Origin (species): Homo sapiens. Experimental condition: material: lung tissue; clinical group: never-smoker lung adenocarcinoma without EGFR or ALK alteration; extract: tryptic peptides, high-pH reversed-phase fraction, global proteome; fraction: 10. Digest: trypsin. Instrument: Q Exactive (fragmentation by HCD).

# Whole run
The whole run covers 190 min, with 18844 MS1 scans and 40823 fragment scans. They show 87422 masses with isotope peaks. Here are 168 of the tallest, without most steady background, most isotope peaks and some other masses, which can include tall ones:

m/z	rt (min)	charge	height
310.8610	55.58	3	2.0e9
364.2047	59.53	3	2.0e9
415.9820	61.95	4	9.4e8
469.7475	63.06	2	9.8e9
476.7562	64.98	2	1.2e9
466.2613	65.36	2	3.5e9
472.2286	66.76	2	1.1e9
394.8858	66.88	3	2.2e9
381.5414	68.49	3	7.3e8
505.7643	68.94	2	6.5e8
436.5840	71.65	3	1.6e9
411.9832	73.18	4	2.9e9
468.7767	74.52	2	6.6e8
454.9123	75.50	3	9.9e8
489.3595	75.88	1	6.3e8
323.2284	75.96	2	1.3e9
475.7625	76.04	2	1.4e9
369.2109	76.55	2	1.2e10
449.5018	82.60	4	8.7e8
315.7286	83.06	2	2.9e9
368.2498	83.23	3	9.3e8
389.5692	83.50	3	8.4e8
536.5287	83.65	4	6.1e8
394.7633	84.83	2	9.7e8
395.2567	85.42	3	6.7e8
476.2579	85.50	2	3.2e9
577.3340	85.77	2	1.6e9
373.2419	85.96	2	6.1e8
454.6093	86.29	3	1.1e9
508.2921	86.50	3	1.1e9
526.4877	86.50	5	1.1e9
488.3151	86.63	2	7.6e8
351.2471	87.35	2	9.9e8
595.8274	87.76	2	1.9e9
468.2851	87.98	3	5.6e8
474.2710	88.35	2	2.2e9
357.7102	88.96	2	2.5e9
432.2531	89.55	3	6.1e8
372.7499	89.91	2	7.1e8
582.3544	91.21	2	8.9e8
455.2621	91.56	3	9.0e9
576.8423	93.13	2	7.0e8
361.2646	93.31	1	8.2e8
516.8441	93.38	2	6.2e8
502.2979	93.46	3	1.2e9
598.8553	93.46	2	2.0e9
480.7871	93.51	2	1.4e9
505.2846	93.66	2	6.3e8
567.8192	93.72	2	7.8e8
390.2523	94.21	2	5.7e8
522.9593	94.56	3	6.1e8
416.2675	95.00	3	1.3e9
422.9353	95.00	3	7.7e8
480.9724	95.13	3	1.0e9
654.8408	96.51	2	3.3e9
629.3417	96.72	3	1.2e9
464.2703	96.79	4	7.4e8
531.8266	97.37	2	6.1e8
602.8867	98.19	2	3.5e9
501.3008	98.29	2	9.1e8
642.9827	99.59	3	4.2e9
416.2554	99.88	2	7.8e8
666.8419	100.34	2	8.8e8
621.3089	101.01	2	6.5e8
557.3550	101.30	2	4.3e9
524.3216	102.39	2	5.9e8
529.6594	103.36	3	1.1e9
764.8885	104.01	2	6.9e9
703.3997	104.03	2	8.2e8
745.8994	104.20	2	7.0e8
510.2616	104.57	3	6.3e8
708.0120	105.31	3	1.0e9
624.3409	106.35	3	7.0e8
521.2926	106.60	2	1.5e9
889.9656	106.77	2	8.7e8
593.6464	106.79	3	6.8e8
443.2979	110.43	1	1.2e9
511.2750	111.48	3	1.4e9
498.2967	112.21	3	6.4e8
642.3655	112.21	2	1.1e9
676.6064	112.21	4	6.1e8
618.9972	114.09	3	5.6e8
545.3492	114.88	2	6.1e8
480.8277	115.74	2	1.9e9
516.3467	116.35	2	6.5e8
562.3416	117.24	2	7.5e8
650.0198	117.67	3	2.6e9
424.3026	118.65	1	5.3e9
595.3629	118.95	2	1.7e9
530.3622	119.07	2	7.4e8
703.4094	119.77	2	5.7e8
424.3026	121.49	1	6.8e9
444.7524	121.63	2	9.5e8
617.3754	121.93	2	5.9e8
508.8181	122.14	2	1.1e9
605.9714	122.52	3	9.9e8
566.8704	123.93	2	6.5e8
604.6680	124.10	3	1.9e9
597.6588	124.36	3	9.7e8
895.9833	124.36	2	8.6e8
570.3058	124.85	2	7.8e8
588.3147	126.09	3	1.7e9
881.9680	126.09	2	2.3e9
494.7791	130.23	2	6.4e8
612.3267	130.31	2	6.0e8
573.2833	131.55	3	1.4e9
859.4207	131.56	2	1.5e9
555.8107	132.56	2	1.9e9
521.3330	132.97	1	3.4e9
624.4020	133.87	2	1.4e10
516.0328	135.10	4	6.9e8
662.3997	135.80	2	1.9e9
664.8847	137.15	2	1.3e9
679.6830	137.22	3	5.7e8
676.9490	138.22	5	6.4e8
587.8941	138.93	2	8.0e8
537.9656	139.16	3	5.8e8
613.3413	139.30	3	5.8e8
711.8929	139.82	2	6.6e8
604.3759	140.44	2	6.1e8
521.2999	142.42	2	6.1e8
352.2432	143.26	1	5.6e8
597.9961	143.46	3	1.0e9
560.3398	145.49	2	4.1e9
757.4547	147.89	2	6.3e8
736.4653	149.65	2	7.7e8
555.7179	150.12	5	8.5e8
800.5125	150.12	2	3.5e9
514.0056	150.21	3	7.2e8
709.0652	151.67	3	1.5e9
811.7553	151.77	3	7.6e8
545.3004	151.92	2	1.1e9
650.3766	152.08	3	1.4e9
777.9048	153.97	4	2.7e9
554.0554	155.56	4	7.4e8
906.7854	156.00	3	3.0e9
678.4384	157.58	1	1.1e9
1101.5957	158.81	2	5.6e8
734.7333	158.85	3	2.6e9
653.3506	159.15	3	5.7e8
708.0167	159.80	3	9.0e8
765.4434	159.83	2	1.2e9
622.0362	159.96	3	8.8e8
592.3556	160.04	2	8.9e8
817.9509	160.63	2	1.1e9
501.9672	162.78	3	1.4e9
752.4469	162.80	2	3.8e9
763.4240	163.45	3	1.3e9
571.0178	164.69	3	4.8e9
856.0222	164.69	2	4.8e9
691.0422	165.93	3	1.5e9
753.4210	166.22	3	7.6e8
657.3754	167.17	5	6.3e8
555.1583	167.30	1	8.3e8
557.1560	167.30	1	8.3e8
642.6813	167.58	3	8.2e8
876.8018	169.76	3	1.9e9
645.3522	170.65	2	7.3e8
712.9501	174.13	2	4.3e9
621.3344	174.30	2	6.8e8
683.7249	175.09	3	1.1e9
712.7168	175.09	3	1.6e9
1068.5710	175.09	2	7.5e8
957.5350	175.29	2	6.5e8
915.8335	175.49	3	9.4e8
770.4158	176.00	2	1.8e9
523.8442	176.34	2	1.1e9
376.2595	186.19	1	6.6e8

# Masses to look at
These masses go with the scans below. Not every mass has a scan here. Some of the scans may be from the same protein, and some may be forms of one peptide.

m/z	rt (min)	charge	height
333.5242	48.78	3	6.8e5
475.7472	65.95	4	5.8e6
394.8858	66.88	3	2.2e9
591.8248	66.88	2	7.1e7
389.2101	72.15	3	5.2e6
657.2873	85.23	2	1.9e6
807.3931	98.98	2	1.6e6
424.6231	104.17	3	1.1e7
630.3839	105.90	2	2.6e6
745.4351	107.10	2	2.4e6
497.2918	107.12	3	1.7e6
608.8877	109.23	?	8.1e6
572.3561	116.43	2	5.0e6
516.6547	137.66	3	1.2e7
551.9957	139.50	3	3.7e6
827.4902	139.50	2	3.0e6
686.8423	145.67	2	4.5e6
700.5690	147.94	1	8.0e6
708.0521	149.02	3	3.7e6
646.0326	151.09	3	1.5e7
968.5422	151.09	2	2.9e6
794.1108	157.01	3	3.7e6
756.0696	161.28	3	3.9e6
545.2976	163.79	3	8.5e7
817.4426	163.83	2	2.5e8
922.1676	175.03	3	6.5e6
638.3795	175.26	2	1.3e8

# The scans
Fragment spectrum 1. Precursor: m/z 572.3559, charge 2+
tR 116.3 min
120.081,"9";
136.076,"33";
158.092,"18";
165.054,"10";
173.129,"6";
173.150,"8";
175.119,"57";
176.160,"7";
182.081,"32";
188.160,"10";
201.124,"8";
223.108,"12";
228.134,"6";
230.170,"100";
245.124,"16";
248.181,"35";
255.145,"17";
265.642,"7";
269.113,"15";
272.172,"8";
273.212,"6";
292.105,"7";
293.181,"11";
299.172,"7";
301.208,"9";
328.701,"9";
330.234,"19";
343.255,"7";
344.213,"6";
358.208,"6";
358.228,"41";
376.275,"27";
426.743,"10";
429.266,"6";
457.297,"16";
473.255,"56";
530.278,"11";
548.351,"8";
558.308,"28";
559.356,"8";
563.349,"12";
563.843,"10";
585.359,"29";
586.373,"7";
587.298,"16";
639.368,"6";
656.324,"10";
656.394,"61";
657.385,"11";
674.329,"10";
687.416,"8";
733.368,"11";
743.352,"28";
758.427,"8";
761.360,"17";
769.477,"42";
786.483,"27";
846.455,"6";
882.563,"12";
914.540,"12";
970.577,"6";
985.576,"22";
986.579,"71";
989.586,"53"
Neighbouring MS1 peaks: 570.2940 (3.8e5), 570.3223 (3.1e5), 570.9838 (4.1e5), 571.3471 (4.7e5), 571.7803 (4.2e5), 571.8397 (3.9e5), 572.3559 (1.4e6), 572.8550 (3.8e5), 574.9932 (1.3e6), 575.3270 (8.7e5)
Peptide matches:
  [+229.1629]-QVQALLSR (prob. 99%)
From: Rho guanine nucleotide exchange factor 37 (ARHGEF37, A1IGU5)
Identified fragments: 158.092 [y1-NH3], 175.119 [y1], 230.170 [intact tag], 245.124 [y2-NH3], 299.172 [int. VQA], 330.234 [a1], 344.213 [y6 2+], 358.208 [y3-NH3], 358.228 [b1], 457.297 [b2], 559.356 [y5], 563.349 [p-H2O 2+], 563.843 [p-NH3 2+], 585.359 [b3], 639.368 [b4-NH3], 656.394 [b4], 687.416 [y6], 769.477 [b5], 786.483 [y7], 882.563 [b6]

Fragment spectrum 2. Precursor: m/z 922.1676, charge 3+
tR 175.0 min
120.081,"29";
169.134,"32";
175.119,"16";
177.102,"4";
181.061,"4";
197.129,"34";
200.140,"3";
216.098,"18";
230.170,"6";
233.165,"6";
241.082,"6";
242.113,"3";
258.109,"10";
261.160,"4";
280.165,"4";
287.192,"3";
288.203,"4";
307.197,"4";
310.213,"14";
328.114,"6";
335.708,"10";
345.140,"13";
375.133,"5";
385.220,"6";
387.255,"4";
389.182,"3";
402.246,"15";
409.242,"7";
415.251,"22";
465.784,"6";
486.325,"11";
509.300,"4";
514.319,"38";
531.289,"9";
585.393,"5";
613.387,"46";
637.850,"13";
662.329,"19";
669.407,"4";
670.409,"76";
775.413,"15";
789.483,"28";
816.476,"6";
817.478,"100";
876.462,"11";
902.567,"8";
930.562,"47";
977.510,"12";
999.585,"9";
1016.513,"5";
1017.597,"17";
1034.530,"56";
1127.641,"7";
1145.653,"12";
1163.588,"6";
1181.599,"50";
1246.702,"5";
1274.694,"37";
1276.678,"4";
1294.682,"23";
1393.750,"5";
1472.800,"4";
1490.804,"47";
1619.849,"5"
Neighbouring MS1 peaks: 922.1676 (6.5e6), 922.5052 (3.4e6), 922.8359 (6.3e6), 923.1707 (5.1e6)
Peptide matches:
  [+229.1629]-GQVVGFISQEPVLFGTTIMENIR (prob. 99%)
From: Mitochondrial potassium channel ATP-binding subunit (ABCB8, Q9NUT2)
Identified fragments: 120.081 [immonium F], 169.134 [int. PV-CO], 175.119 [y1], 197.129 [int. PV], 216.098 [int. SQ], 230.170 [intact tag], 233.165 [int. FI-CO], 258.109 [int. QE], 261.160 [int. FI], 287.192 [b1], 288.203 [y2], 310.213 [int. PVL], 345.140 [int. SQE], 375.133 [int. MEN], 385.220 [y3-NH3], 387.255 [a2], 402.246 [y3], 415.251 [b2], 486.325 [a3], 514.319 [b3], 531.289 [y4], 585.393 [a4], 613.387 [b4], 662.329 [y5], 670.409 [b5], 775.413 [y6], 789.483 [a6], 817.478 [b6], 876.462 [y7], 902.567 [a7], 930.562 [b7], 977.510 [y8], 999.585 [b8-H2O], 1016.513 [y9-H2O], 1017.597 [b8], 1034.530 [y9], 1127.641 [b9-H2O], 1145.653 [b9], 1163.588 [y10-H2O], 1181.599 [y10], 1246.702 [a10], 1274.694 [b10], 1276.678 [y11-H2O], 1294.682 [y11], 1393.750 [y12], 1472.800 [y13-H2O], 1490.804 [y13], 1619.849 [y14]

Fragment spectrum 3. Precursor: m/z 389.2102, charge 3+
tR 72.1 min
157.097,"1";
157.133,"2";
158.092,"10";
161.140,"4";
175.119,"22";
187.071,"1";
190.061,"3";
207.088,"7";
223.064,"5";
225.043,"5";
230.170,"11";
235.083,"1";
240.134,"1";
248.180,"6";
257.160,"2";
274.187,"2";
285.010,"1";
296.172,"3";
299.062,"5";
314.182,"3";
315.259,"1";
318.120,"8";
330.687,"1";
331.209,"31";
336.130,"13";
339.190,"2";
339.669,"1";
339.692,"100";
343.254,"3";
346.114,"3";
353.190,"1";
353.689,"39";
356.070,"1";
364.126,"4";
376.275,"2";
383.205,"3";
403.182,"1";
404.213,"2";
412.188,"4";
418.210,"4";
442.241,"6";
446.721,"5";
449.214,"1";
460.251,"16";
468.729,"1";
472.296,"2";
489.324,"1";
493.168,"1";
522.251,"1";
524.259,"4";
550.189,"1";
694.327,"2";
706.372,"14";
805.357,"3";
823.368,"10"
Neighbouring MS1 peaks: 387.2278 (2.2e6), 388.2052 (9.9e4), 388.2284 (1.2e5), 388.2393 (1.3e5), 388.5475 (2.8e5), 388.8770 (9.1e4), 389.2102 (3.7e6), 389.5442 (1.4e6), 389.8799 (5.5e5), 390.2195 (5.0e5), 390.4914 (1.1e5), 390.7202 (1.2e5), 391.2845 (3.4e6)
Peptide matches:
  [+229.1629]-IEN[-17.0265]HEGVR (prob. 75%)
From: Pyruvate kinase PKM (PKM, P14618), if the peptide is right
Identified fragments: 157.097 [int. GV], 158.092 [y1-NH3], 175.119 [y1], 187.071 [int. EG], 207.088 [int. N[-17.0265]H-CO], 230.170 [intact tag], 235.083 [int. N[-17.0265]H], 257.160 [y2-NH3], 274.187 [y2], 314.182 [y3-NH3], 315.259 [a1], 331.209 [y3], 343.254 [b1], 346.114 [int. EN[-17.0265]H-H2O], 353.689 [b4 2+], 364.126 [int. EN[-17.0265]H], 383.205 [p-H2O 3+], 403.182 [y7-H2O 2+], 412.188 [y7 2+], 418.210 [b5 2+], 442.241 [y4-H2O], 446.721 [b6 2+], 460.251 [y4], 472.296 [b2], 493.168 [int. EN[-17.0265]HE], 694.327 [y6], 706.372 [b4], 805.357 [y7-H2O], 823.368 [y7]

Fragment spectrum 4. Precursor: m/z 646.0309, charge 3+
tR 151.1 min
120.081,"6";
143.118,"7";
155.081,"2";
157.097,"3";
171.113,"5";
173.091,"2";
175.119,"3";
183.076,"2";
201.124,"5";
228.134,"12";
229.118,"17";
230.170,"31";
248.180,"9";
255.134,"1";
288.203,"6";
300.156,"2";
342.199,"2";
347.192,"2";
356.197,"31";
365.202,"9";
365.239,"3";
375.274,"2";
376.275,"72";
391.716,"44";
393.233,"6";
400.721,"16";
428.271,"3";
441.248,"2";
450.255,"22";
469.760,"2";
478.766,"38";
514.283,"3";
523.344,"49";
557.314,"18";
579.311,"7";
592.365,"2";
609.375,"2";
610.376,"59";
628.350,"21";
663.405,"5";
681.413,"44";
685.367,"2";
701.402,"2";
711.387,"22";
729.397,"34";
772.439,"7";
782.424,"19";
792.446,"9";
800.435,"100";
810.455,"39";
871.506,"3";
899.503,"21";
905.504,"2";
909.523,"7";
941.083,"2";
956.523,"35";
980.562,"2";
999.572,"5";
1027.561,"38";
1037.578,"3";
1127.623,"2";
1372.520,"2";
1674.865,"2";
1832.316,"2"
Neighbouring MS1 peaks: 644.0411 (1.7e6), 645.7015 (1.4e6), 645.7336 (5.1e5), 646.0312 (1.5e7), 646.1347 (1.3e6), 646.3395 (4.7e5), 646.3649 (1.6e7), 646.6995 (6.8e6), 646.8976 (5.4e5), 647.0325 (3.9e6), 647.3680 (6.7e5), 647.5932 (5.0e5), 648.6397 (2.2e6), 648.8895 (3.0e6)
Peptide matches:
  [+229.1629]-PTEATAVGAVEASFK[+229.1629] (prob. 99%)
From: Pyruvate kinase PKM (PKM, P14618)
Identified fragments: 120.081 [immonium F], 143.118 [int. AV-CO], 155.081 [int. AT-H2O], 157.097 [int. VG], 171.113 [int. AV], 173.091 [int. AT], 201.124 [int. VE-CO], 228.134 [int. AVG], 229.118 [int. VE], 230.170 [intact tag], 300.156 [int. AVE], 376.275 [y1], 428.271 [b2], 523.344 [y2], 557.314 [b3], 592.365 [y3-H2O], 610.376 [y3], 628.350 [b4], 663.405 [y4-H2O], 681.413 [y4], 701.402 [a5], 711.387 [b5-H2O], 729.397 [b5], 772.439 [a6], 782.424 [b6-H2O], 792.446 [y5-H2O], 800.435 [b6], 810.455 [y5], 871.506 [a7], 899.503 [b7], 909.523 [y6], 956.523 [b8], 980.562 [y7], 999.572 [a9], 1027.561 [b9], 1037.578 [y8]

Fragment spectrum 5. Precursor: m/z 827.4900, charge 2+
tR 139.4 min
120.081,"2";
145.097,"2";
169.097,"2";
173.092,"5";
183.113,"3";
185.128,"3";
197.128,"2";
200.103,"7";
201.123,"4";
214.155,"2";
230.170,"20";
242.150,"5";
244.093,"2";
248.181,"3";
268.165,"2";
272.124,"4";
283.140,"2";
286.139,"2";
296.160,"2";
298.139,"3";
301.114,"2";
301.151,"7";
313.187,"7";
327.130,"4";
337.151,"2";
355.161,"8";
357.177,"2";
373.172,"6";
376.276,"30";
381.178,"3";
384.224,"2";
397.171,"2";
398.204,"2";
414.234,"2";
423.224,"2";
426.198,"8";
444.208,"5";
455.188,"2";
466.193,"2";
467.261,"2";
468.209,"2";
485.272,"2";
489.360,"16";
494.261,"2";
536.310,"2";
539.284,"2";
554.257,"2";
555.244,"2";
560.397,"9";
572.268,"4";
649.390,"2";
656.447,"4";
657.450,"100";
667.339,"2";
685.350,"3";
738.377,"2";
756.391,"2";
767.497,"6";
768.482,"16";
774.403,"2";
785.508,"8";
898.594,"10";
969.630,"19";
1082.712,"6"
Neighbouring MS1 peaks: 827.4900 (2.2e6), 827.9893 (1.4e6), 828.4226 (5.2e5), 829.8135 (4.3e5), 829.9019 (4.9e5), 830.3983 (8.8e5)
Peptide matches:
  GDVTAQIALQPALK[+229.1629] (prob. 99%)
From: Superoxide dismutase [Mn], mitochondrial (SOD2, P04179)
Identified fragments: 145.097 [int. TA-CO], 169.097 [int. PA], 173.092 [int. TA], 183.113 [int. VT-H2O], 185.128 [int. IA], 200.103 [int. AQ], 201.123 [int. VT], 214.155 [int. QI-CO], 230.170 [intact tag], 242.150 [int. QI], 272.124 [b3], 283.140 [int. TAQ-H2O], 301.151 [int. TAQ], 313.187 [int. AQI], 355.161 [b4-H2O], 373.172 [b4], 376.276 [y1], 384.224 [int. AQIA], 414.234 [int. TAQI], 426.198 [b5-H2O], 444.208 [b5], 489.360 [y2], 554.257 [b6-H2O], 555.244 [b6-NH3], 560.397 [y3], 572.268 [b6], 657.450 [y4], 667.339 [b7-H2O], 685.350 [b7], 738.377 [b8-H2O], 756.391 [b8], 768.482 [y5-NH3], 785.508 [y5], 898.594 [y6], 969.630 [y7], 1082.712 [y8]

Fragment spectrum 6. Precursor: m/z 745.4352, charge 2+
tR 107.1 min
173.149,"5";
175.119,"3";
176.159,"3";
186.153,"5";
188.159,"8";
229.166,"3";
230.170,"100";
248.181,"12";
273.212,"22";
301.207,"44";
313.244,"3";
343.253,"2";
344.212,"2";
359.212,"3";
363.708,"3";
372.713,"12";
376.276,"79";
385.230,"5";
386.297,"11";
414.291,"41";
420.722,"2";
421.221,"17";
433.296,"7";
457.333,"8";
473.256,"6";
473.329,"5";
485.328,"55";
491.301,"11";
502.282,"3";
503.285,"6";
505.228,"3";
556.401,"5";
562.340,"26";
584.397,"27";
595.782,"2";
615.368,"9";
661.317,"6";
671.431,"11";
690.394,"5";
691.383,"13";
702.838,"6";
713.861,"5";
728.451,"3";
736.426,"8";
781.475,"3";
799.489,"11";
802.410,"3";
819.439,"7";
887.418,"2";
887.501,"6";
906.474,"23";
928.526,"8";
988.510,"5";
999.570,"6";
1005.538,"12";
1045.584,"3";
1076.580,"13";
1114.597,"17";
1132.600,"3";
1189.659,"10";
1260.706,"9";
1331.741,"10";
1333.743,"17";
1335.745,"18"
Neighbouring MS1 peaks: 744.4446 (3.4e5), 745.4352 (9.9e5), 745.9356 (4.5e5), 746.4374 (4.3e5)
Peptide matches:
  [+229.1629]-ALAVSQEADK[+229.1629] (prob. 99%)
From: T-complex protein 1 subunit epsilon (CCT5, P48643)
Identified fragments: 230.170 [intact tag], 273.212 [a1], 301.207 [b1], 376.276 [y1], 386.297 [a2], 414.291 [b2], 457.333 [a3], 485.328 [b3], 491.301 [y2], 556.401 [a4], 562.340 [y3], 584.397 [b4], 671.431 [b5], 691.383 [y4], 736.426 [p-H2O 2+], 781.475 [b6-H2O], 799.489 [b6], 802.410 [y5-NH3], 819.439 [y5], 906.474 [y6], 928.526 [b7], 988.510 [y7-NH3], 999.570 [b8], 1005.538 [y7], 1076.580 [y8], 1114.597 [b9], 1189.659 [y9]

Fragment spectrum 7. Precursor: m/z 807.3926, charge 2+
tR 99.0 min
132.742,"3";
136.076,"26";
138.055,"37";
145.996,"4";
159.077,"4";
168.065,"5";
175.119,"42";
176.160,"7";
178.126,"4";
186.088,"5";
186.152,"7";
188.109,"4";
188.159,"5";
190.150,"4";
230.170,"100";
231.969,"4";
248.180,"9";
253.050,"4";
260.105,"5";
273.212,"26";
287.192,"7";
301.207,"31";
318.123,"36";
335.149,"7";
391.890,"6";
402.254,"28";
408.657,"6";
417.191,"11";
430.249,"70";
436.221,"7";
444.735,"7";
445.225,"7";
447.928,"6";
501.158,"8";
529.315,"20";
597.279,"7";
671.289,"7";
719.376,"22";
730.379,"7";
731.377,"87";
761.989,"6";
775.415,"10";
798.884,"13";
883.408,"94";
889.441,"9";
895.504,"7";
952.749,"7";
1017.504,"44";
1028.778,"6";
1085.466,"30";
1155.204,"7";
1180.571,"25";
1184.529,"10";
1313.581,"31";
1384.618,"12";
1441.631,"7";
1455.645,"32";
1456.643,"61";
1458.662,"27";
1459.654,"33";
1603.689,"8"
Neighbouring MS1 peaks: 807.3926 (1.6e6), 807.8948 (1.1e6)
Peptide matches:
  [+229.1629]-AEVSDTGQYVC[+57.0215]R (prob. 99%)
From: Hemicentin-1 (HMCN1, Q96RW7)
Identified fragments: 136.076 [immonium Y], 159.077 [int. TG], 175.119 [y1], 186.088 [int. GQ], 230.170 [intact tag], 260.105 [int. VC[+57.0215]], 273.212 [a1], 301.207 [b1], 318.123 [y2-NH3], 335.149 [y2], 402.254 [a2], 417.191 [y3-NH3], 430.249 [b2], 529.315 [b3], 597.279 [y4], 731.377 [b5], 798.884 [p-NH3 2+], 883.408 [y7], 889.441 [b7], 1017.504 [b8], 1085.466 [y9], 1180.571 [b9], 1184.529 [y10], 1313.581 [y11]

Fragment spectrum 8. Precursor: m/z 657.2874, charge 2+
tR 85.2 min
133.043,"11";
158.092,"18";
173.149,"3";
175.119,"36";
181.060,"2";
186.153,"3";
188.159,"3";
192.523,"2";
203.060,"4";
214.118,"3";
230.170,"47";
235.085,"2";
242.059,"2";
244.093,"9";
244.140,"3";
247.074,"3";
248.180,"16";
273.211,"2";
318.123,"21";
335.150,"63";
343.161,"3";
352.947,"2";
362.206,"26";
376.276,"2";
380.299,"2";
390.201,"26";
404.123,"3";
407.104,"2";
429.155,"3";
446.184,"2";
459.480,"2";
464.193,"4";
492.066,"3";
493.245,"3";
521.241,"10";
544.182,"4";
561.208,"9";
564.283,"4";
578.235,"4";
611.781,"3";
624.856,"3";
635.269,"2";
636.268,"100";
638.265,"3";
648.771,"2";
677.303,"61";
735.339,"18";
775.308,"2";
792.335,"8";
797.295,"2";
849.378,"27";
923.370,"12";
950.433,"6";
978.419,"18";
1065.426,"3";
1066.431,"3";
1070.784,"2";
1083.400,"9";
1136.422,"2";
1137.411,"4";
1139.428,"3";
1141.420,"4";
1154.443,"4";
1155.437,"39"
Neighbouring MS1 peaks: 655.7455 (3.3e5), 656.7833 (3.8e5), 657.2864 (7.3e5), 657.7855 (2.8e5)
Peptide matches:
  [+229.1629]-C[+57.0215]MDVNEC[+57.0215]R isolated at M+1 (prob. 99%)
From: Hemicentin-1 (HMCN1, Q96RW7)
Identified fragments: 133.043 [immonium C(cam)], 158.092 [y1-NH3], 175.119 [y1], 214.118 [int. VN], 230.170 [intact tag], 244.093 [int. NE], 247.074 [int. MD], 318.123 [y2-NH3], 335.150 [y2], 343.161 [int. VNE], 362.206 [a1], 390.201 [b1], 404.123 [int. NEC[+57.0215]], 446.184 [y3-H2O], 464.193 [y3], 493.245 [a2], 521.241 [b2], 561.208 [y4-NH3], 578.235 [y4], 636.268 [b3], 677.303 [y5], 735.339 [b4], 775.308 [y6-NH3], 792.335 [y6], 849.378 [b5], 923.370 [y7], 950.433 [a6], 978.419 [b6]

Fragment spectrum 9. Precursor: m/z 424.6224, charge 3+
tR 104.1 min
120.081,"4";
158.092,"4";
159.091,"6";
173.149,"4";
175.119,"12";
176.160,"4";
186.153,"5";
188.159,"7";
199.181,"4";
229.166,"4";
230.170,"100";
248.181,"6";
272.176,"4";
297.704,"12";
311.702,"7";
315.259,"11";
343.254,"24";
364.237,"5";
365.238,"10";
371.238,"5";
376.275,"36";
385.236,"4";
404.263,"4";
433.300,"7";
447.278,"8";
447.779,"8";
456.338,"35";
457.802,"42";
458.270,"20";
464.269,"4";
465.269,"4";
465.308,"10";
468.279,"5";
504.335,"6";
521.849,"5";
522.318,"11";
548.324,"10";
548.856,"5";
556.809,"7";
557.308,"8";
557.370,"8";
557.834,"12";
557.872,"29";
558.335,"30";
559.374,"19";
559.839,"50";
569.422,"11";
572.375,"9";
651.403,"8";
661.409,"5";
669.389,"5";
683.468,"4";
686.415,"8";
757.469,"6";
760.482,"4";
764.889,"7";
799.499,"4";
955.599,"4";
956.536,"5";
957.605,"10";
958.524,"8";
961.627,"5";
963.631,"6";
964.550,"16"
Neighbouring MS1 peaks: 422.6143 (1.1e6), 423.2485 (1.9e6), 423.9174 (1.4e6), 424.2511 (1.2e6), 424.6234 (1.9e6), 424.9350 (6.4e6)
Peptide matches:
  [+229.1629]-ILLNGRK[+229.1629] (prob. 75%)
From: Hemicentin-1 (HMCN1, Q96RW7), if the peptide is right
Identified fragments: 230.170 [intact tag], 315.259 [a1], 343.254 [b1], 376.275 [y1], 456.338 [b2], 465.308 [y6 2+], 569.422 [b3], 572.375 [y3-NH3], 683.468 [b4], 686.415 [y4-NH3], 799.499 [y5-NH3]

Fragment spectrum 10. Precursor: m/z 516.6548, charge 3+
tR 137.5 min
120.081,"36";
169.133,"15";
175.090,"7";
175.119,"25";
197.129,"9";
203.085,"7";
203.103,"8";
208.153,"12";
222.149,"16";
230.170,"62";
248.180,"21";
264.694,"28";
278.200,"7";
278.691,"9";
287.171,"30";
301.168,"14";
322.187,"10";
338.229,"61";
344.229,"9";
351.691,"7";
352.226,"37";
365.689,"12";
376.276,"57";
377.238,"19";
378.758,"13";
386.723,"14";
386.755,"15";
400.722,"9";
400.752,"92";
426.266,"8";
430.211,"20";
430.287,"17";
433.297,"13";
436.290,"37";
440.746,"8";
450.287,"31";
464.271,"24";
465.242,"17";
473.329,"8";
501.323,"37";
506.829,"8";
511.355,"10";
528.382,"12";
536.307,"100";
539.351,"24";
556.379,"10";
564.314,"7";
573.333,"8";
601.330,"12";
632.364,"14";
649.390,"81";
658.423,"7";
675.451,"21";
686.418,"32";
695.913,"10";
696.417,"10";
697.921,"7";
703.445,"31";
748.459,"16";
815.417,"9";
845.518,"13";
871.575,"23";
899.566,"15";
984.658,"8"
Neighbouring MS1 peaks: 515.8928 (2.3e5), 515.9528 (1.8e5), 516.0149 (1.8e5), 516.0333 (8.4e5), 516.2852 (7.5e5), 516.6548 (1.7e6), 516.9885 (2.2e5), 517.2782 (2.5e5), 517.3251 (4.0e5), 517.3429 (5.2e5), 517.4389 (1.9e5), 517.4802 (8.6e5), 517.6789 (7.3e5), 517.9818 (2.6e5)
Peptide matches:
  [+229.1629]-RGIFPVLC[+57.0215]K[+229.1629] (prob. 99%)
From: Pyruvate kinase PKM (PKM, P14618)
Identified fragments: 120.081 [immonium F], 169.133 [int. PV-CO], 197.129 [int. PV], 222.149 [b2 2+], 230.170 [intact tag], 278.691 [b3 2+], 352.226 [b4 2+], 376.276 [y1], 400.752 [b5 2+], 426.266 [b2-NH3], 450.287 [b6 2+], 506.829 [b7 2+], 528.382 [a3], 536.307 [y2], 539.351 [b3-NH3], 556.379 [b3], 573.333 [y8-NH3 2+], 632.364 [y3-NH3], 649.390 [y3], 675.451 [a4], 686.418 [b4-NH3], 703.445 [b4], 748.459 [y4], 845.518 [y5], 871.575 [a6], 899.566 [b6]

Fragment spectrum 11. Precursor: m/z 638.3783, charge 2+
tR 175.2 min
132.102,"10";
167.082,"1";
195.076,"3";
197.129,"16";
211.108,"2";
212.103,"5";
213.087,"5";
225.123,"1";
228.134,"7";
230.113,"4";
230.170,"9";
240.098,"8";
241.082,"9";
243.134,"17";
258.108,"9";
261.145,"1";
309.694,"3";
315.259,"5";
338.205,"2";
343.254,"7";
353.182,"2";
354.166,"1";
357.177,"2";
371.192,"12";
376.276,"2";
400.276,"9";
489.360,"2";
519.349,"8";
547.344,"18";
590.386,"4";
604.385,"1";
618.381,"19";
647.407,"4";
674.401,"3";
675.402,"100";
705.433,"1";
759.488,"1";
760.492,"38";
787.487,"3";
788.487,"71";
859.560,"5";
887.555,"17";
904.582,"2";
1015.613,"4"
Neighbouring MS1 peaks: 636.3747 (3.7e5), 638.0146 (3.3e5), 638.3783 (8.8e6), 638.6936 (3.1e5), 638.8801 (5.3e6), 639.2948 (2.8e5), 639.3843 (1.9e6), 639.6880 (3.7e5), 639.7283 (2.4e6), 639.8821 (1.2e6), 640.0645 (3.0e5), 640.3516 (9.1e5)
Peptide matches:
  [+229.1629]-LGFAGLVQEI (prob. 99%)
From: T-complex protein 1 subunit epsilon (CCT5, P48643)
Identified fragments: 132.102 [y1], 228.134 [int. VQ], 230.113 [int. QE-CO], 230.170 [intact tag], 240.098 [int. QE-H2O], 243.134 [y2-H2O], 258.108 [int. QE], 261.145 [y2], 315.259 [a1], 343.254 [b1], 357.177 [int. VQE], 371.192 [y3-H2O], 400.276 [b2], 519.349 [a3], 547.344 [b3], 590.386 [a4], 618.381 [b4], 647.407 [a5], 675.402 [b5], 760.492 [a6], 788.487 [b6], 859.560 [a7], 887.555 [b7], 1015.613 [b8]

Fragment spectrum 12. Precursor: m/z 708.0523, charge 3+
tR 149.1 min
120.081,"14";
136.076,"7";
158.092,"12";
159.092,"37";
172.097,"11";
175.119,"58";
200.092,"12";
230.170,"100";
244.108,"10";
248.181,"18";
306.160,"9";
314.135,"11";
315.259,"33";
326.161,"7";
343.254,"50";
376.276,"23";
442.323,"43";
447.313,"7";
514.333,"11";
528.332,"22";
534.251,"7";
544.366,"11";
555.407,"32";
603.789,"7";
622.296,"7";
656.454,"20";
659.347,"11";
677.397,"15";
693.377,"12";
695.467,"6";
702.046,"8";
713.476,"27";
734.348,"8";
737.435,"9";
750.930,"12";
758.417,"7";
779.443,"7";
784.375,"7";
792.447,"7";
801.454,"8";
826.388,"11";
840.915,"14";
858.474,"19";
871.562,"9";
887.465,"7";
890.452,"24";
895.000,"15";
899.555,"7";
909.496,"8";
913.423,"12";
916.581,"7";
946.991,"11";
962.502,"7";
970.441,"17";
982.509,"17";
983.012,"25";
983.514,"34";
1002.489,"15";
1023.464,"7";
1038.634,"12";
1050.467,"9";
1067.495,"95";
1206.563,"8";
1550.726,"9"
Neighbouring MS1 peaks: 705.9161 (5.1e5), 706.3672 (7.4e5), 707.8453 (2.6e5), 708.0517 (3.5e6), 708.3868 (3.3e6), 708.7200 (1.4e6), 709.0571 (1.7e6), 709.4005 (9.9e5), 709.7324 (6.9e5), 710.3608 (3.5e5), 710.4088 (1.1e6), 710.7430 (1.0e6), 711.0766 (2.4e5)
Peptide matches:
  [+229.1629]-IVLTGWRPGSGFTNTMR (prob. 99%)
From: Pyruvate kinase PKM (PKM, P14618)
Identified fragments: 120.081 [immonium F], 158.092 [y1-NH3], 159.092 [immonium W], 175.119 [y1], 230.170 [intact tag], 244.108 [int. GW], 306.160 [y2], 315.259 [a1], 343.254 [b1], 442.323 [b2], 528.332 [b7 2+], 534.251 [y10 2+], 555.407 [b3], 603.789 [y11-NH3 2+], 622.296 [y5], 656.454 [b4], 677.397 [b11 2+], 695.467 [b5-H2O], 702.046 [p-H2O 3+], 713.476 [b5], 750.930 [b12 2+], 784.375 [y14 2+], 792.447 [b13-H2O 2+], 801.454 [b13 2+], 826.388 [y7], 840.915 [y15 2+], 858.474 [b14 2+], 871.562 [a6], 890.452 [y16 2+], 899.555 [b6], 913.423 [y8], 970.441 [y9], 1038.634 [b7-NH3], 1050.467 [y10-NH3], 1067.495 [y10], 1206.563 [y11-NH3], 1550.726 [y14-NH3]

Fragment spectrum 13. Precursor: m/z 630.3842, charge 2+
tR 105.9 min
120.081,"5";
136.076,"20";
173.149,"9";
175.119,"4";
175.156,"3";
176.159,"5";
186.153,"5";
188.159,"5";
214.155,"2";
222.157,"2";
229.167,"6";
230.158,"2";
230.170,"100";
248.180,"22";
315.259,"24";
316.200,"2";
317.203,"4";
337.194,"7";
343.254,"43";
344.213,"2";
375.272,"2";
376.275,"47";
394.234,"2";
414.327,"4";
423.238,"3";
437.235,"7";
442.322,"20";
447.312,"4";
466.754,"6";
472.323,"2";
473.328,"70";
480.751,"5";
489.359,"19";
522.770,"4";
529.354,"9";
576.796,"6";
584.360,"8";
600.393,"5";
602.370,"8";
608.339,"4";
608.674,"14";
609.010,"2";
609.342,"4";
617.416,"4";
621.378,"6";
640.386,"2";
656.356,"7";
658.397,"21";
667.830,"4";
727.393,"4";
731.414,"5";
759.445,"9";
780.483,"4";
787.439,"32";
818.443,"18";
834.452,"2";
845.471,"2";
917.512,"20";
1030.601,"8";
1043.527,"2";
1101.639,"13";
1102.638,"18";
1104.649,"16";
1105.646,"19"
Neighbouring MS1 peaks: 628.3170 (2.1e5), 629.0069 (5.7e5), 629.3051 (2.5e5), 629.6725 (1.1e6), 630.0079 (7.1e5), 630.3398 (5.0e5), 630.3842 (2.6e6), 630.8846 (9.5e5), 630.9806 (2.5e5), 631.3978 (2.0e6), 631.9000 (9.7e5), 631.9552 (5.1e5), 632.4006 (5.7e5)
Peptide matches:
  [+229.1629]-LVSEEPK[+229.1629] (prob. 99%)
From: Large ribosomal subunit protein uL10m (MRPL10, Q7Z7H8)
Identified fragments: 230.170 [intact tag], 315.259 [a1], 343.254 [b1], 376.275 [y1], 414.327 [a2], 442.322 [b2], 473.328 [y2], 529.354 [b3], 584.360 [y3-H2O], 602.370 [y3], 621.378 [p-H2O 2+], 640.386 [b4-H2O], 658.397 [b4], 731.414 [y4], 759.445 [a5], 787.439 [b5], 818.443 [y5], 917.512 [y6]

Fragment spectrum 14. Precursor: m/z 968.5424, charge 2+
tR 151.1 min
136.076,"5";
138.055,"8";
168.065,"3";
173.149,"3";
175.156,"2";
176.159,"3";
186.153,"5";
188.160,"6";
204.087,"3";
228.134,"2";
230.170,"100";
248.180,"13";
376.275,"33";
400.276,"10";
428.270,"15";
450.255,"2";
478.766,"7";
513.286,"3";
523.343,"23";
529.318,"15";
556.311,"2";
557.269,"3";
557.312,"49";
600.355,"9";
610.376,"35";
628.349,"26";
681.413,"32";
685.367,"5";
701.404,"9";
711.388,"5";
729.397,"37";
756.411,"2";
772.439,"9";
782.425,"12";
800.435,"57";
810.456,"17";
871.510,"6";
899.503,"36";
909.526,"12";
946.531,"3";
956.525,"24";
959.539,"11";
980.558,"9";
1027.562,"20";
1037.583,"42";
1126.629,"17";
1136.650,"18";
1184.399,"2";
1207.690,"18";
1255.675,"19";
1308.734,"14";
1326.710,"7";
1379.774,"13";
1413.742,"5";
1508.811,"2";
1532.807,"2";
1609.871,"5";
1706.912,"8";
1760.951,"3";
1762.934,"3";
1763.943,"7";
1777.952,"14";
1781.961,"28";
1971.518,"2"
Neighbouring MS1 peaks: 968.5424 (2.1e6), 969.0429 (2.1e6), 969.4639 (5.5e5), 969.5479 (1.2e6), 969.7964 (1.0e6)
Same neutral mass as scan 4, at another charge and at about the same time. The peaks in common include that scan's y1, y2, y3, y4, y5, y6, y7 and y8.
Peptide matches:
  [+229.1629]-PTEATAVGAVEASFK[+229.1629] (prob. 99%)
From: Pyruvate kinase PKM (PKM, P14618)
Identified fragments: 228.134 [int. AVG], 230.170 [intact tag], 376.275 [y1], 400.276 [a2], 428.270 [b2], 523.343 [y2], 529.318 [a3], 557.312 [b3], 600.355 [a4], 610.376 [y3], 628.349 [b4], 681.413 [y4], 701.404 [a5], 711.388 [b5-H2O], 729.397 [b5], 772.439 [a6], 782.425 [b6-H2O], 800.435 [b6], 810.456 [y5], 871.510 [a7], 899.503 [b7], 909.526 [y6], 956.525 [b8], 959.539 [p-H2O 2+], 980.558 [y7], 1027.562 [b9], 1037.583 [y8], 1126.629 [b10], 1136.650 [y9], 1207.690 [y10], 1255.675 [b11], 1308.734 [y11], 1326.710 [b12], 1379.774 [y12], 1413.742 [b13], 1508.811 [y13], 1609.871 [y14]

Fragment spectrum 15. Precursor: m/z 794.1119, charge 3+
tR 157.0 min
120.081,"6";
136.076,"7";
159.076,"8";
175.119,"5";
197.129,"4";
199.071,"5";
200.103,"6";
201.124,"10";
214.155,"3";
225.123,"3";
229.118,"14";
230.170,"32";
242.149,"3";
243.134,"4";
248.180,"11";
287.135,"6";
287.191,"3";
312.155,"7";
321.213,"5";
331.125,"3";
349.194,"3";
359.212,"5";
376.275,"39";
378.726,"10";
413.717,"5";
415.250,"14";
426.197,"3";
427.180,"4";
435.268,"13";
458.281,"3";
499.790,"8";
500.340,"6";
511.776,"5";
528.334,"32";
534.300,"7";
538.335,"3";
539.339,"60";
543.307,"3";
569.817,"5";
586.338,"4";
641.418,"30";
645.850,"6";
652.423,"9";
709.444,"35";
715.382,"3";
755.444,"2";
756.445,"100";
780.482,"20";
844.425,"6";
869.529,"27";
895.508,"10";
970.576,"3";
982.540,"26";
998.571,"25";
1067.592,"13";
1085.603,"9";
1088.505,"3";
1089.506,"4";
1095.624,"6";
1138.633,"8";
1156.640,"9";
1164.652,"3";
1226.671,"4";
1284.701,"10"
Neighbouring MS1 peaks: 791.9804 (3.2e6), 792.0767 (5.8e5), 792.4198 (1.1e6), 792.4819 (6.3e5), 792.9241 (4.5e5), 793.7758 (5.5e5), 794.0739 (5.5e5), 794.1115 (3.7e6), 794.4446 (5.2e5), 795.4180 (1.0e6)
Peptide matches:
  [+229.1629]-GQIIDIESAQISDAGIYK[+229.1629] isolated at M+1 (prob. 99%)
From: Hemicentin-1 (HMCN1, Q96RW7)
Identified fragments: 136.076 [immonium Y], 159.076 [int. SA], 200.103 [int. AQ], 201.124 [int. IS], 214.155 [int. QI-CO], 225.123 [int. IE-H2O], 229.118 [int. ID], 230.170 [intact tag], 242.149 [int. QI], 243.134 [int. IE], 287.135 [int. SAQ], 287.191 [b1], 331.125 [int. SDAG], 376.275 [y1], 415.250 [b2], 500.340 [a3], 528.334 [b3], 539.339 [y2], 641.418 [b4], 652.423 [y3], 709.444 [y4], 756.445 [b5], 780.482 [y5], 869.529 [b6], 895.508 [y6], 970.576 [a7], 982.540 [y7], 998.571 [b7], 1067.592 [b8-H2O], 1085.603 [b8], 1095.624 [y8], 1138.633 [b9-H2O], 1156.640 [b9], 1284.701 [b10]

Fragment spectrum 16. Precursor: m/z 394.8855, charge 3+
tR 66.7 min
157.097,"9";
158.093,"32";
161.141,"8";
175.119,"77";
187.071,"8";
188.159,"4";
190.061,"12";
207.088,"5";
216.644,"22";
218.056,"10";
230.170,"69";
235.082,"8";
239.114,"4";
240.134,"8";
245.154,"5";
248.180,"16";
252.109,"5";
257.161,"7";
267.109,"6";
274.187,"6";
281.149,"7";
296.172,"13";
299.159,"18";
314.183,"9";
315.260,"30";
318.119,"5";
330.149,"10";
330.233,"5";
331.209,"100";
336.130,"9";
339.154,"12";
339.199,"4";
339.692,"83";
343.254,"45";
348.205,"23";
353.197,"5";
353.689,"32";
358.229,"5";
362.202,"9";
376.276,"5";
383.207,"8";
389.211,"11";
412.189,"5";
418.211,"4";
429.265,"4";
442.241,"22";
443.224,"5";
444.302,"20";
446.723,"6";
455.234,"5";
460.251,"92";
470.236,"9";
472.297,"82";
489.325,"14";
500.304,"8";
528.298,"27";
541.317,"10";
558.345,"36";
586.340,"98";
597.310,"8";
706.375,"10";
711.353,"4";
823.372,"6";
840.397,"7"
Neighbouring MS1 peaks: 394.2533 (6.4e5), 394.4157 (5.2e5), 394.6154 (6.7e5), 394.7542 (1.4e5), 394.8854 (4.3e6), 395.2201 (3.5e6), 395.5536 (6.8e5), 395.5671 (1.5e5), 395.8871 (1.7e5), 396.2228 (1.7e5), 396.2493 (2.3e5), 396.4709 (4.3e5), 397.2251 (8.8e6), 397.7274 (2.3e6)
Peptide matches:
  [+229.1629]-IENHEGVR (prob. 99%)
From: Pyruvate kinase PKM (PKM, P14618)
Identified fragments: 157.097 [int. GV], 158.093 [y1-NH3], 175.119 [y1], 187.071 [int. EG], 230.170 [intact tag], 239.114 [int. HE-CO], 252.109 [int. NH], 257.161 [y2-NH3], 267.109 [int. HE], 274.187 [y2], 299.159 [y5 2+], 314.183 [y3-NH3], 315.260 [a1], 331.209 [y3], 343.254 [b1], 353.197 [b4-H2O 2+], 353.689 [b4-NH3 2+], 362.202 [b4 2+], 389.211 [p-NH3 3+], 412.189 [y7-NH3 2+], 418.211 [b5-NH3 2+], 442.241 [y4-H2O], 443.224 [y4-NH3], 444.302 [a2], 446.723 [b6-NH3 2+], 455.234 [b6 2+], 460.251 [y4], 472.297 [b2], 558.345 [a3], 586.340 [b3], 597.310 [y5], 706.375 [b4-NH3], 711.353 [y6], 823.372 [y7-NH3], 840.397 [y7]

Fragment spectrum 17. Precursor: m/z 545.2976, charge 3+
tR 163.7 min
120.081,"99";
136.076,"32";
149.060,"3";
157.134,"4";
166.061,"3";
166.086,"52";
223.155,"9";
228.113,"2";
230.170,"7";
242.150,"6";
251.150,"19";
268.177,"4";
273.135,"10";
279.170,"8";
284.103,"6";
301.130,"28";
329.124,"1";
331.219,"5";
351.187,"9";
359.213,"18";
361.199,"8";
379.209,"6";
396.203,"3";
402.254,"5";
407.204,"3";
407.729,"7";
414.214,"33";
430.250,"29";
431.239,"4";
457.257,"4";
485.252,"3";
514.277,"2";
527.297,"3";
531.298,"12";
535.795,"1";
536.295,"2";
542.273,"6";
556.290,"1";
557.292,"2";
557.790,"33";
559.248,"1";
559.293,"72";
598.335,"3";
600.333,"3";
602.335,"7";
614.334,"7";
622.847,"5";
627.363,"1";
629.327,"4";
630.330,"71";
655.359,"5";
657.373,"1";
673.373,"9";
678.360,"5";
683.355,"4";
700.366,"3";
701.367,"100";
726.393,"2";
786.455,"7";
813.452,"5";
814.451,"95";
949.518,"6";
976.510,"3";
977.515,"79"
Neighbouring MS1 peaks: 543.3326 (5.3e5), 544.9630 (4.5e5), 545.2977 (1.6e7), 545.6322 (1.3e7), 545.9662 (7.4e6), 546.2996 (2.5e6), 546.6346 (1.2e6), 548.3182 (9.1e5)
Peptide matches:
  [+229.1629]-EAEAAIYHLQLF (prob. 99%)
From: Pyruvate kinase PKM (PKM, P14618)
Identified fragments: 120.081 [immonium F], 136.076 [immonium Y], 166.086 [y1], 223.155 [int. HL-CO], 230.170 [intact tag], 242.150 [int. LQ], 251.150 [int. HL], 273.135 [int. YH-CO], 279.170 [y2], 301.130 [int. YH], 331.219 [a1], 359.213 [b1], 379.209 [int. HLQ], 402.254 [a2], 414.214 [int. IYH], 430.250 [b2], 485.252 [int. AIYH], 527.297 [int. IYHL], 531.298 [a3], 542.273 [int. YHLQ], 557.790 [b8 2+], 559.293 [b3], 602.335 [a4], 614.334 [b9 2+], 630.330 [b4], 657.373 [y5], 673.373 [a5], 678.360 [b10 2+], 683.355 [b5-H2O], 701.367 [b5], 726.393 [b11-NH3 2+], 786.455 [a6], 814.451 [b6], 949.518 [a7], 977.515 [b7]

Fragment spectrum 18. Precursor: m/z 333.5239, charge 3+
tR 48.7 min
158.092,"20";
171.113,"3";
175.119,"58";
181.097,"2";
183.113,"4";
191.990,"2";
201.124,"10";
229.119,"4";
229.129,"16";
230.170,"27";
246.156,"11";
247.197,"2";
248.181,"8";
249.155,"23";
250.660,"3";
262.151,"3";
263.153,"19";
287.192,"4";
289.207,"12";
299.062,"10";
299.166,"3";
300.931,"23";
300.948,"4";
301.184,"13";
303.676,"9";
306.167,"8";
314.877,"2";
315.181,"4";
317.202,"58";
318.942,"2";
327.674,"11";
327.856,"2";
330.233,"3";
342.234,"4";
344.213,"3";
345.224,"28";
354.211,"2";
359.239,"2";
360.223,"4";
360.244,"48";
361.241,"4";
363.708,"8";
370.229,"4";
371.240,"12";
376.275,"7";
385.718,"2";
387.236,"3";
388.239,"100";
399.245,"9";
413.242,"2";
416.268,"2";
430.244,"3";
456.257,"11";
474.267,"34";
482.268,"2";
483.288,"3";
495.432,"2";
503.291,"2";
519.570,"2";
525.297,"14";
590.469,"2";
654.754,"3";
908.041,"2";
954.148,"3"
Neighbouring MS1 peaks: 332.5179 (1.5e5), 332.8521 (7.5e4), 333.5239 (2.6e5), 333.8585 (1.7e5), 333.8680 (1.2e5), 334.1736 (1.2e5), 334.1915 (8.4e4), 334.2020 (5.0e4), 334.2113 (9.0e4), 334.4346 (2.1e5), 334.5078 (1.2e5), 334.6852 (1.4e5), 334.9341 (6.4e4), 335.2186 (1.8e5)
Peptide matches:
  [+229.1629]-SAHQ[+0.9840]VAR (prob. 99%)
From: Pyruvate kinase PKM (PKM, P14618)
Identified fragments: 158.092 [y1-NH3], 171.113 [int. VA], 175.119 [y1], 201.124 [int. Q[+0.9840]V-CO], 229.119 [int. Q[+0.9840]V], 229.129 [y2-NH3], 230.170 [intact tag], 246.156 [y2], 263.153 [b3 2+], 289.207 [a1], 306.167 [y5 2+], 317.202 [b1], 327.674 [b4 2+], 345.224 [y3], 360.244 [a2], 370.229 [b2-H2O], 388.239 [b2], 456.257 [y4-H2O], 474.267 [y4], 525.297 [b3]

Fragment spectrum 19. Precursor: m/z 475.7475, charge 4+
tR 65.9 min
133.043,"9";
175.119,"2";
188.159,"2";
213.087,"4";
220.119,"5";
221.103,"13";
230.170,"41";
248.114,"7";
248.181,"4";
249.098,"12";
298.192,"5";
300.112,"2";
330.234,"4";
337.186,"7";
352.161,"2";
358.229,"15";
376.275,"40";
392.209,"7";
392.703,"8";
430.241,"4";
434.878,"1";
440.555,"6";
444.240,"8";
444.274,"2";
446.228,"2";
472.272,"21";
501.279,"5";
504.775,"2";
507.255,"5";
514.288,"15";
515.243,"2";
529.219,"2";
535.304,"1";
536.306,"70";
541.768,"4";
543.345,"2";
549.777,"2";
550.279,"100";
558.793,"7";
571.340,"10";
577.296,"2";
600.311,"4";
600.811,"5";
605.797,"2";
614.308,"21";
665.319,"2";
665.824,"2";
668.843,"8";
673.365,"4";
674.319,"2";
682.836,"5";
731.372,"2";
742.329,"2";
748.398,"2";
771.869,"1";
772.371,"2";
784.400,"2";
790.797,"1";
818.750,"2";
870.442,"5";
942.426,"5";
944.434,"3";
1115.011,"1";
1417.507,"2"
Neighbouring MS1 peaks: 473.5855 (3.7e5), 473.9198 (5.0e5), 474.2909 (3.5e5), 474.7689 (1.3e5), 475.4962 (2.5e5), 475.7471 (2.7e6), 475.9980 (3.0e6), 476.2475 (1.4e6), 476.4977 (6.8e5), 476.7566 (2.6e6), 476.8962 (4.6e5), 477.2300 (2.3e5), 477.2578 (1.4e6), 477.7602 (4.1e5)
Peptide matches:
  [+229.1629]-QNVC[+57.0215]RPDQHC[+57.0215]K[+229.1629] (prob. 99%)
From: Hemicentin-1 (HMCN1, Q96RW7)
Identified fragments: 133.043 [immonium C(cam)], 213.087 [int. PD], 230.170 [intact tag], 330.234 [a1], 337.186 [y3 2+], 358.229 [b1], 376.275 [y1], 392.703 [y4-NH3 2+], 444.240 [b5 2+], 444.274 [a2], 472.272 [b2], 507.255 [y6 2+], 529.219 [int. C[+57.0215]RPD], 536.306 [y2], 541.768 [b7-NH3 2+], 543.345 [a3], 550.279 [b7 2+], 571.340 [b3], 605.797 [b8-NH3 2+], 614.308 [b8 2+], 665.319 [y8 2+], 665.824 [y8 2+ isotope], 673.365 [y3], 674.319 [b9-NH3 2+], 682.836 [b9 2+], 731.372 [b4], 771.869 [y10 2+], 772.371 [y10 2+ isotope], 784.400 [y4-NH3], 870.442 [b5-NH3]

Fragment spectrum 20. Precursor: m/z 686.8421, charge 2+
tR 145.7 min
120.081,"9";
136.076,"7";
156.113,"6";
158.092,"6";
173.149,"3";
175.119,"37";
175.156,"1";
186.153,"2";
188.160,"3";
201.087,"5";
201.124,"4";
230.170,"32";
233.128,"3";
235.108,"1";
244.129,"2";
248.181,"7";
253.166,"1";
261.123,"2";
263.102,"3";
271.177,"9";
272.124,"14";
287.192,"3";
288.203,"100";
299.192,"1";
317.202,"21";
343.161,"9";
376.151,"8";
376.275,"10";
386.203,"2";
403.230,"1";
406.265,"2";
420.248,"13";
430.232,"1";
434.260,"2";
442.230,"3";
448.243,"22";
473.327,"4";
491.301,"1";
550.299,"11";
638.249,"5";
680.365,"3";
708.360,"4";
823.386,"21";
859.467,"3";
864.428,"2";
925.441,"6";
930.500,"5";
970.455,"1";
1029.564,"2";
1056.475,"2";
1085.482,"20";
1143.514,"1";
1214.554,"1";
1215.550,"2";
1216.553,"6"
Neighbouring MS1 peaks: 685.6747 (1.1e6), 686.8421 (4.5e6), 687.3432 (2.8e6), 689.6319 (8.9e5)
Peptide matches:
  [+229.1629]-SMPYDFDIR (prob. 99%)
From: Extracellular sulfatase Sulf-1 (SULF1, Q8IWU6)
Identified fragments: 120.081 [immonium F], 136.076 [immonium Y], 158.092 [y1-NH3], 175.119 [y1], 230.170 [intact tag], 233.128 [int. PY-CO], 235.108 [int. DF-CO], 261.123 [int. PY], 263.102 [int. DF], 271.177 [y2-NH3], 288.203 [y2], 317.202 [b1], 376.151 [int. PYD], 386.203 [y3-NH3], 403.230 [y3], 420.248 [a2], 430.232 [b2-H2O], 448.243 [b2], 550.299 [y4], 638.249 [int. PYDFD], 680.365 [a4], 708.360 [b4], 823.386 [b5], 925.441 [y7], 970.455 [b6], 1056.475 [y8], 1085.482 [b7]

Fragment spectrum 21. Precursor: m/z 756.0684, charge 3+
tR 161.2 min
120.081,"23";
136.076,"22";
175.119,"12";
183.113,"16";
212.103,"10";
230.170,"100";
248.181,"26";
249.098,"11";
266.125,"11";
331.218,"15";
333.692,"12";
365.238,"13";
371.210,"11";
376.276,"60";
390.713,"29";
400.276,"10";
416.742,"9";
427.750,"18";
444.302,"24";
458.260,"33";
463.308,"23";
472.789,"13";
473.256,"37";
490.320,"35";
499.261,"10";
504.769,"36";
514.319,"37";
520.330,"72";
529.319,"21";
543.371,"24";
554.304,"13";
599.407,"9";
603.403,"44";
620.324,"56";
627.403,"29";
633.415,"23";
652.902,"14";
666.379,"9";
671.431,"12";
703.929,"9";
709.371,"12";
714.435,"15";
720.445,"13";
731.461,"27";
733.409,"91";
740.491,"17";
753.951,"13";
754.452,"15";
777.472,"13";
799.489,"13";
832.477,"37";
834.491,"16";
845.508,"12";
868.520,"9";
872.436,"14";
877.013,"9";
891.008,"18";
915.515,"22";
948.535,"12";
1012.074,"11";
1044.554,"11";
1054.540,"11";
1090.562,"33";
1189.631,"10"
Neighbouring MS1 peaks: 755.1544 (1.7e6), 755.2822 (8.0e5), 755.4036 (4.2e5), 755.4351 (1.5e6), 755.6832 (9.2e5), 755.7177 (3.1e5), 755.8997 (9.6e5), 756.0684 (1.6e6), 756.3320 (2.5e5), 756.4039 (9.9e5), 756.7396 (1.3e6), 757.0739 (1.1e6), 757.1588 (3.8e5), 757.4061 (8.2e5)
Peptide matches:
  [+229.1629]-GADFLVT[+27.9949]EVENGGSLGSK[+229.1629] (prob. 65%)
From: Pyruvate kinase PKM (PKM, P14618), if the peptide is right
Identified fragments: 120.081 [immonium F], 230.170 [intact tag], 376.276 [y1], 463.308 [y2], 473.256 [b3], 520.330 [y3], 620.324 [b4], 633.415 [y4], 720.445 [y5], 733.409 [b5], 777.472 [y6], 832.477 [b6], 834.491 [y7], 948.535 [y8], 1090.562 [b8], 1189.631 [b9]

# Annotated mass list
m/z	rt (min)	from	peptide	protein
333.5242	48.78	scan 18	[+229.1629]-SAHQ[+0.9840]VAR	PKM
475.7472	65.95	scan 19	[+229.1629]-QNVC[+57.0215]RPDQHC[+57.0215]K[+229.1629]	HMCN1
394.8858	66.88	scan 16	[+229.1629]-IENHEGVR	PKM
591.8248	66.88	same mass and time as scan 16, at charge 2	[+229.1629]-IENHEGVR	PKM
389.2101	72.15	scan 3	[+229.1629]-IEN[-17.0265]HEGVR (uncertain)	PKM, if the peptide is right
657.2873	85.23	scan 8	[+229.1629]-C[+57.0215]MDVNEC[+57.0215]R isolated at M+1	HMCN1
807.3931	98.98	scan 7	[+229.1629]-AEVSDTGQYVC[+57.0215]R	HMCN1
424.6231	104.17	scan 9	[+229.1629]-ILLNGRK[+229.1629] (uncertain)	HMCN1, if the peptide is right
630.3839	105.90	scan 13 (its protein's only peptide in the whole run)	[+229.1629]-LVSEEPK[+229.1629]	MRPL10 (rests on one peptide)
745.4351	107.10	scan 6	[+229.1629]-ALAVSQEADK[+229.1629]	CCT5
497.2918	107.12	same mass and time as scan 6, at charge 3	[+229.1629]-ALAVSQEADK[+229.1629]	CCT5
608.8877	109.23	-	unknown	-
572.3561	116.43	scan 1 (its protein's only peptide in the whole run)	[+229.1629]-QVQALLSR	ARHGEF37 (rests on one peptide)
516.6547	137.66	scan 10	[+229.1629]-RGIFPVLC[+57.0215]K[+229.1629]	PKM
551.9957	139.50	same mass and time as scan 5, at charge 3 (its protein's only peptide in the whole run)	GDVTAQIALQPALK[+229.1629]	SOD2 (rests on one peptide)
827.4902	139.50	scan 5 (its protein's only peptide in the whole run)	GDVTAQIALQPALK[+229.1629]	SOD2 (rests on one peptide)
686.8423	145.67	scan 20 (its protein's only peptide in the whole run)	[+229.1629]-SMPYDFDIR	SULF1 (rests on one peptide)
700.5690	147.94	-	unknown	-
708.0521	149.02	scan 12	[+229.1629]-IVLTGWRPGSGFTNTMR	PKM
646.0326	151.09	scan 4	[+229.1629]-PTEATAVGAVEASFK[+229.1629]	PKM
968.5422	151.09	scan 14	[+229.1629]-PTEATAVGAVEASFK[+229.1629]	PKM
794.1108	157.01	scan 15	[+229.1629]-GQIIDIESAQISDAGIYK[+229.1629] isolated at M+1	HMCN1
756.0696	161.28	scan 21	[+229.1629]-GADFLVT[+27.9949]EVENGGSLGSK[+229.1629] (uncertain)	PKM, if the peptide is right
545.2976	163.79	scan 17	[+229.1629]-EAEAAIYHLQLF	PKM
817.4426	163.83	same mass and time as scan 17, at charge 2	[+229.1629]-EAEAAIYHLQLF	PKM
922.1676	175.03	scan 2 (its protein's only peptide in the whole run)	[+229.1629]-GQVVGFISQEPVLFGTTIMENIR	ABCB8 (rests on one peptide)
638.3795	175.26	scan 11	[+229.1629]-LGFAGLVQEI	CCT5

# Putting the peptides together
- Scans 4, 10, 12, 14, 16, 17 and 18: 6 peptides of Pyruvate kinase PKM (PKM, P14618). These scans cover residues 271-278, 384-395, 408-422, 437-443, 467-475 and 510-526 of its 531 residues. Scans 3 and 21 may belong here too.
- Scans 6 and 11: 2 peptides of T-complex protein 1 subunit epsilon (CCT5, P48643). These scans cover residues 353-362 and 430-439 of its 541 residues.
- Scans 7, 8, 15 and 19: 4 peptides of Hemicentin-1 (HMCN1, Q96RW7). These scans cover residues 1973-1990, 3120-3131 and 5228-5246 of its 5635 residues. Scan 9 may belong here too.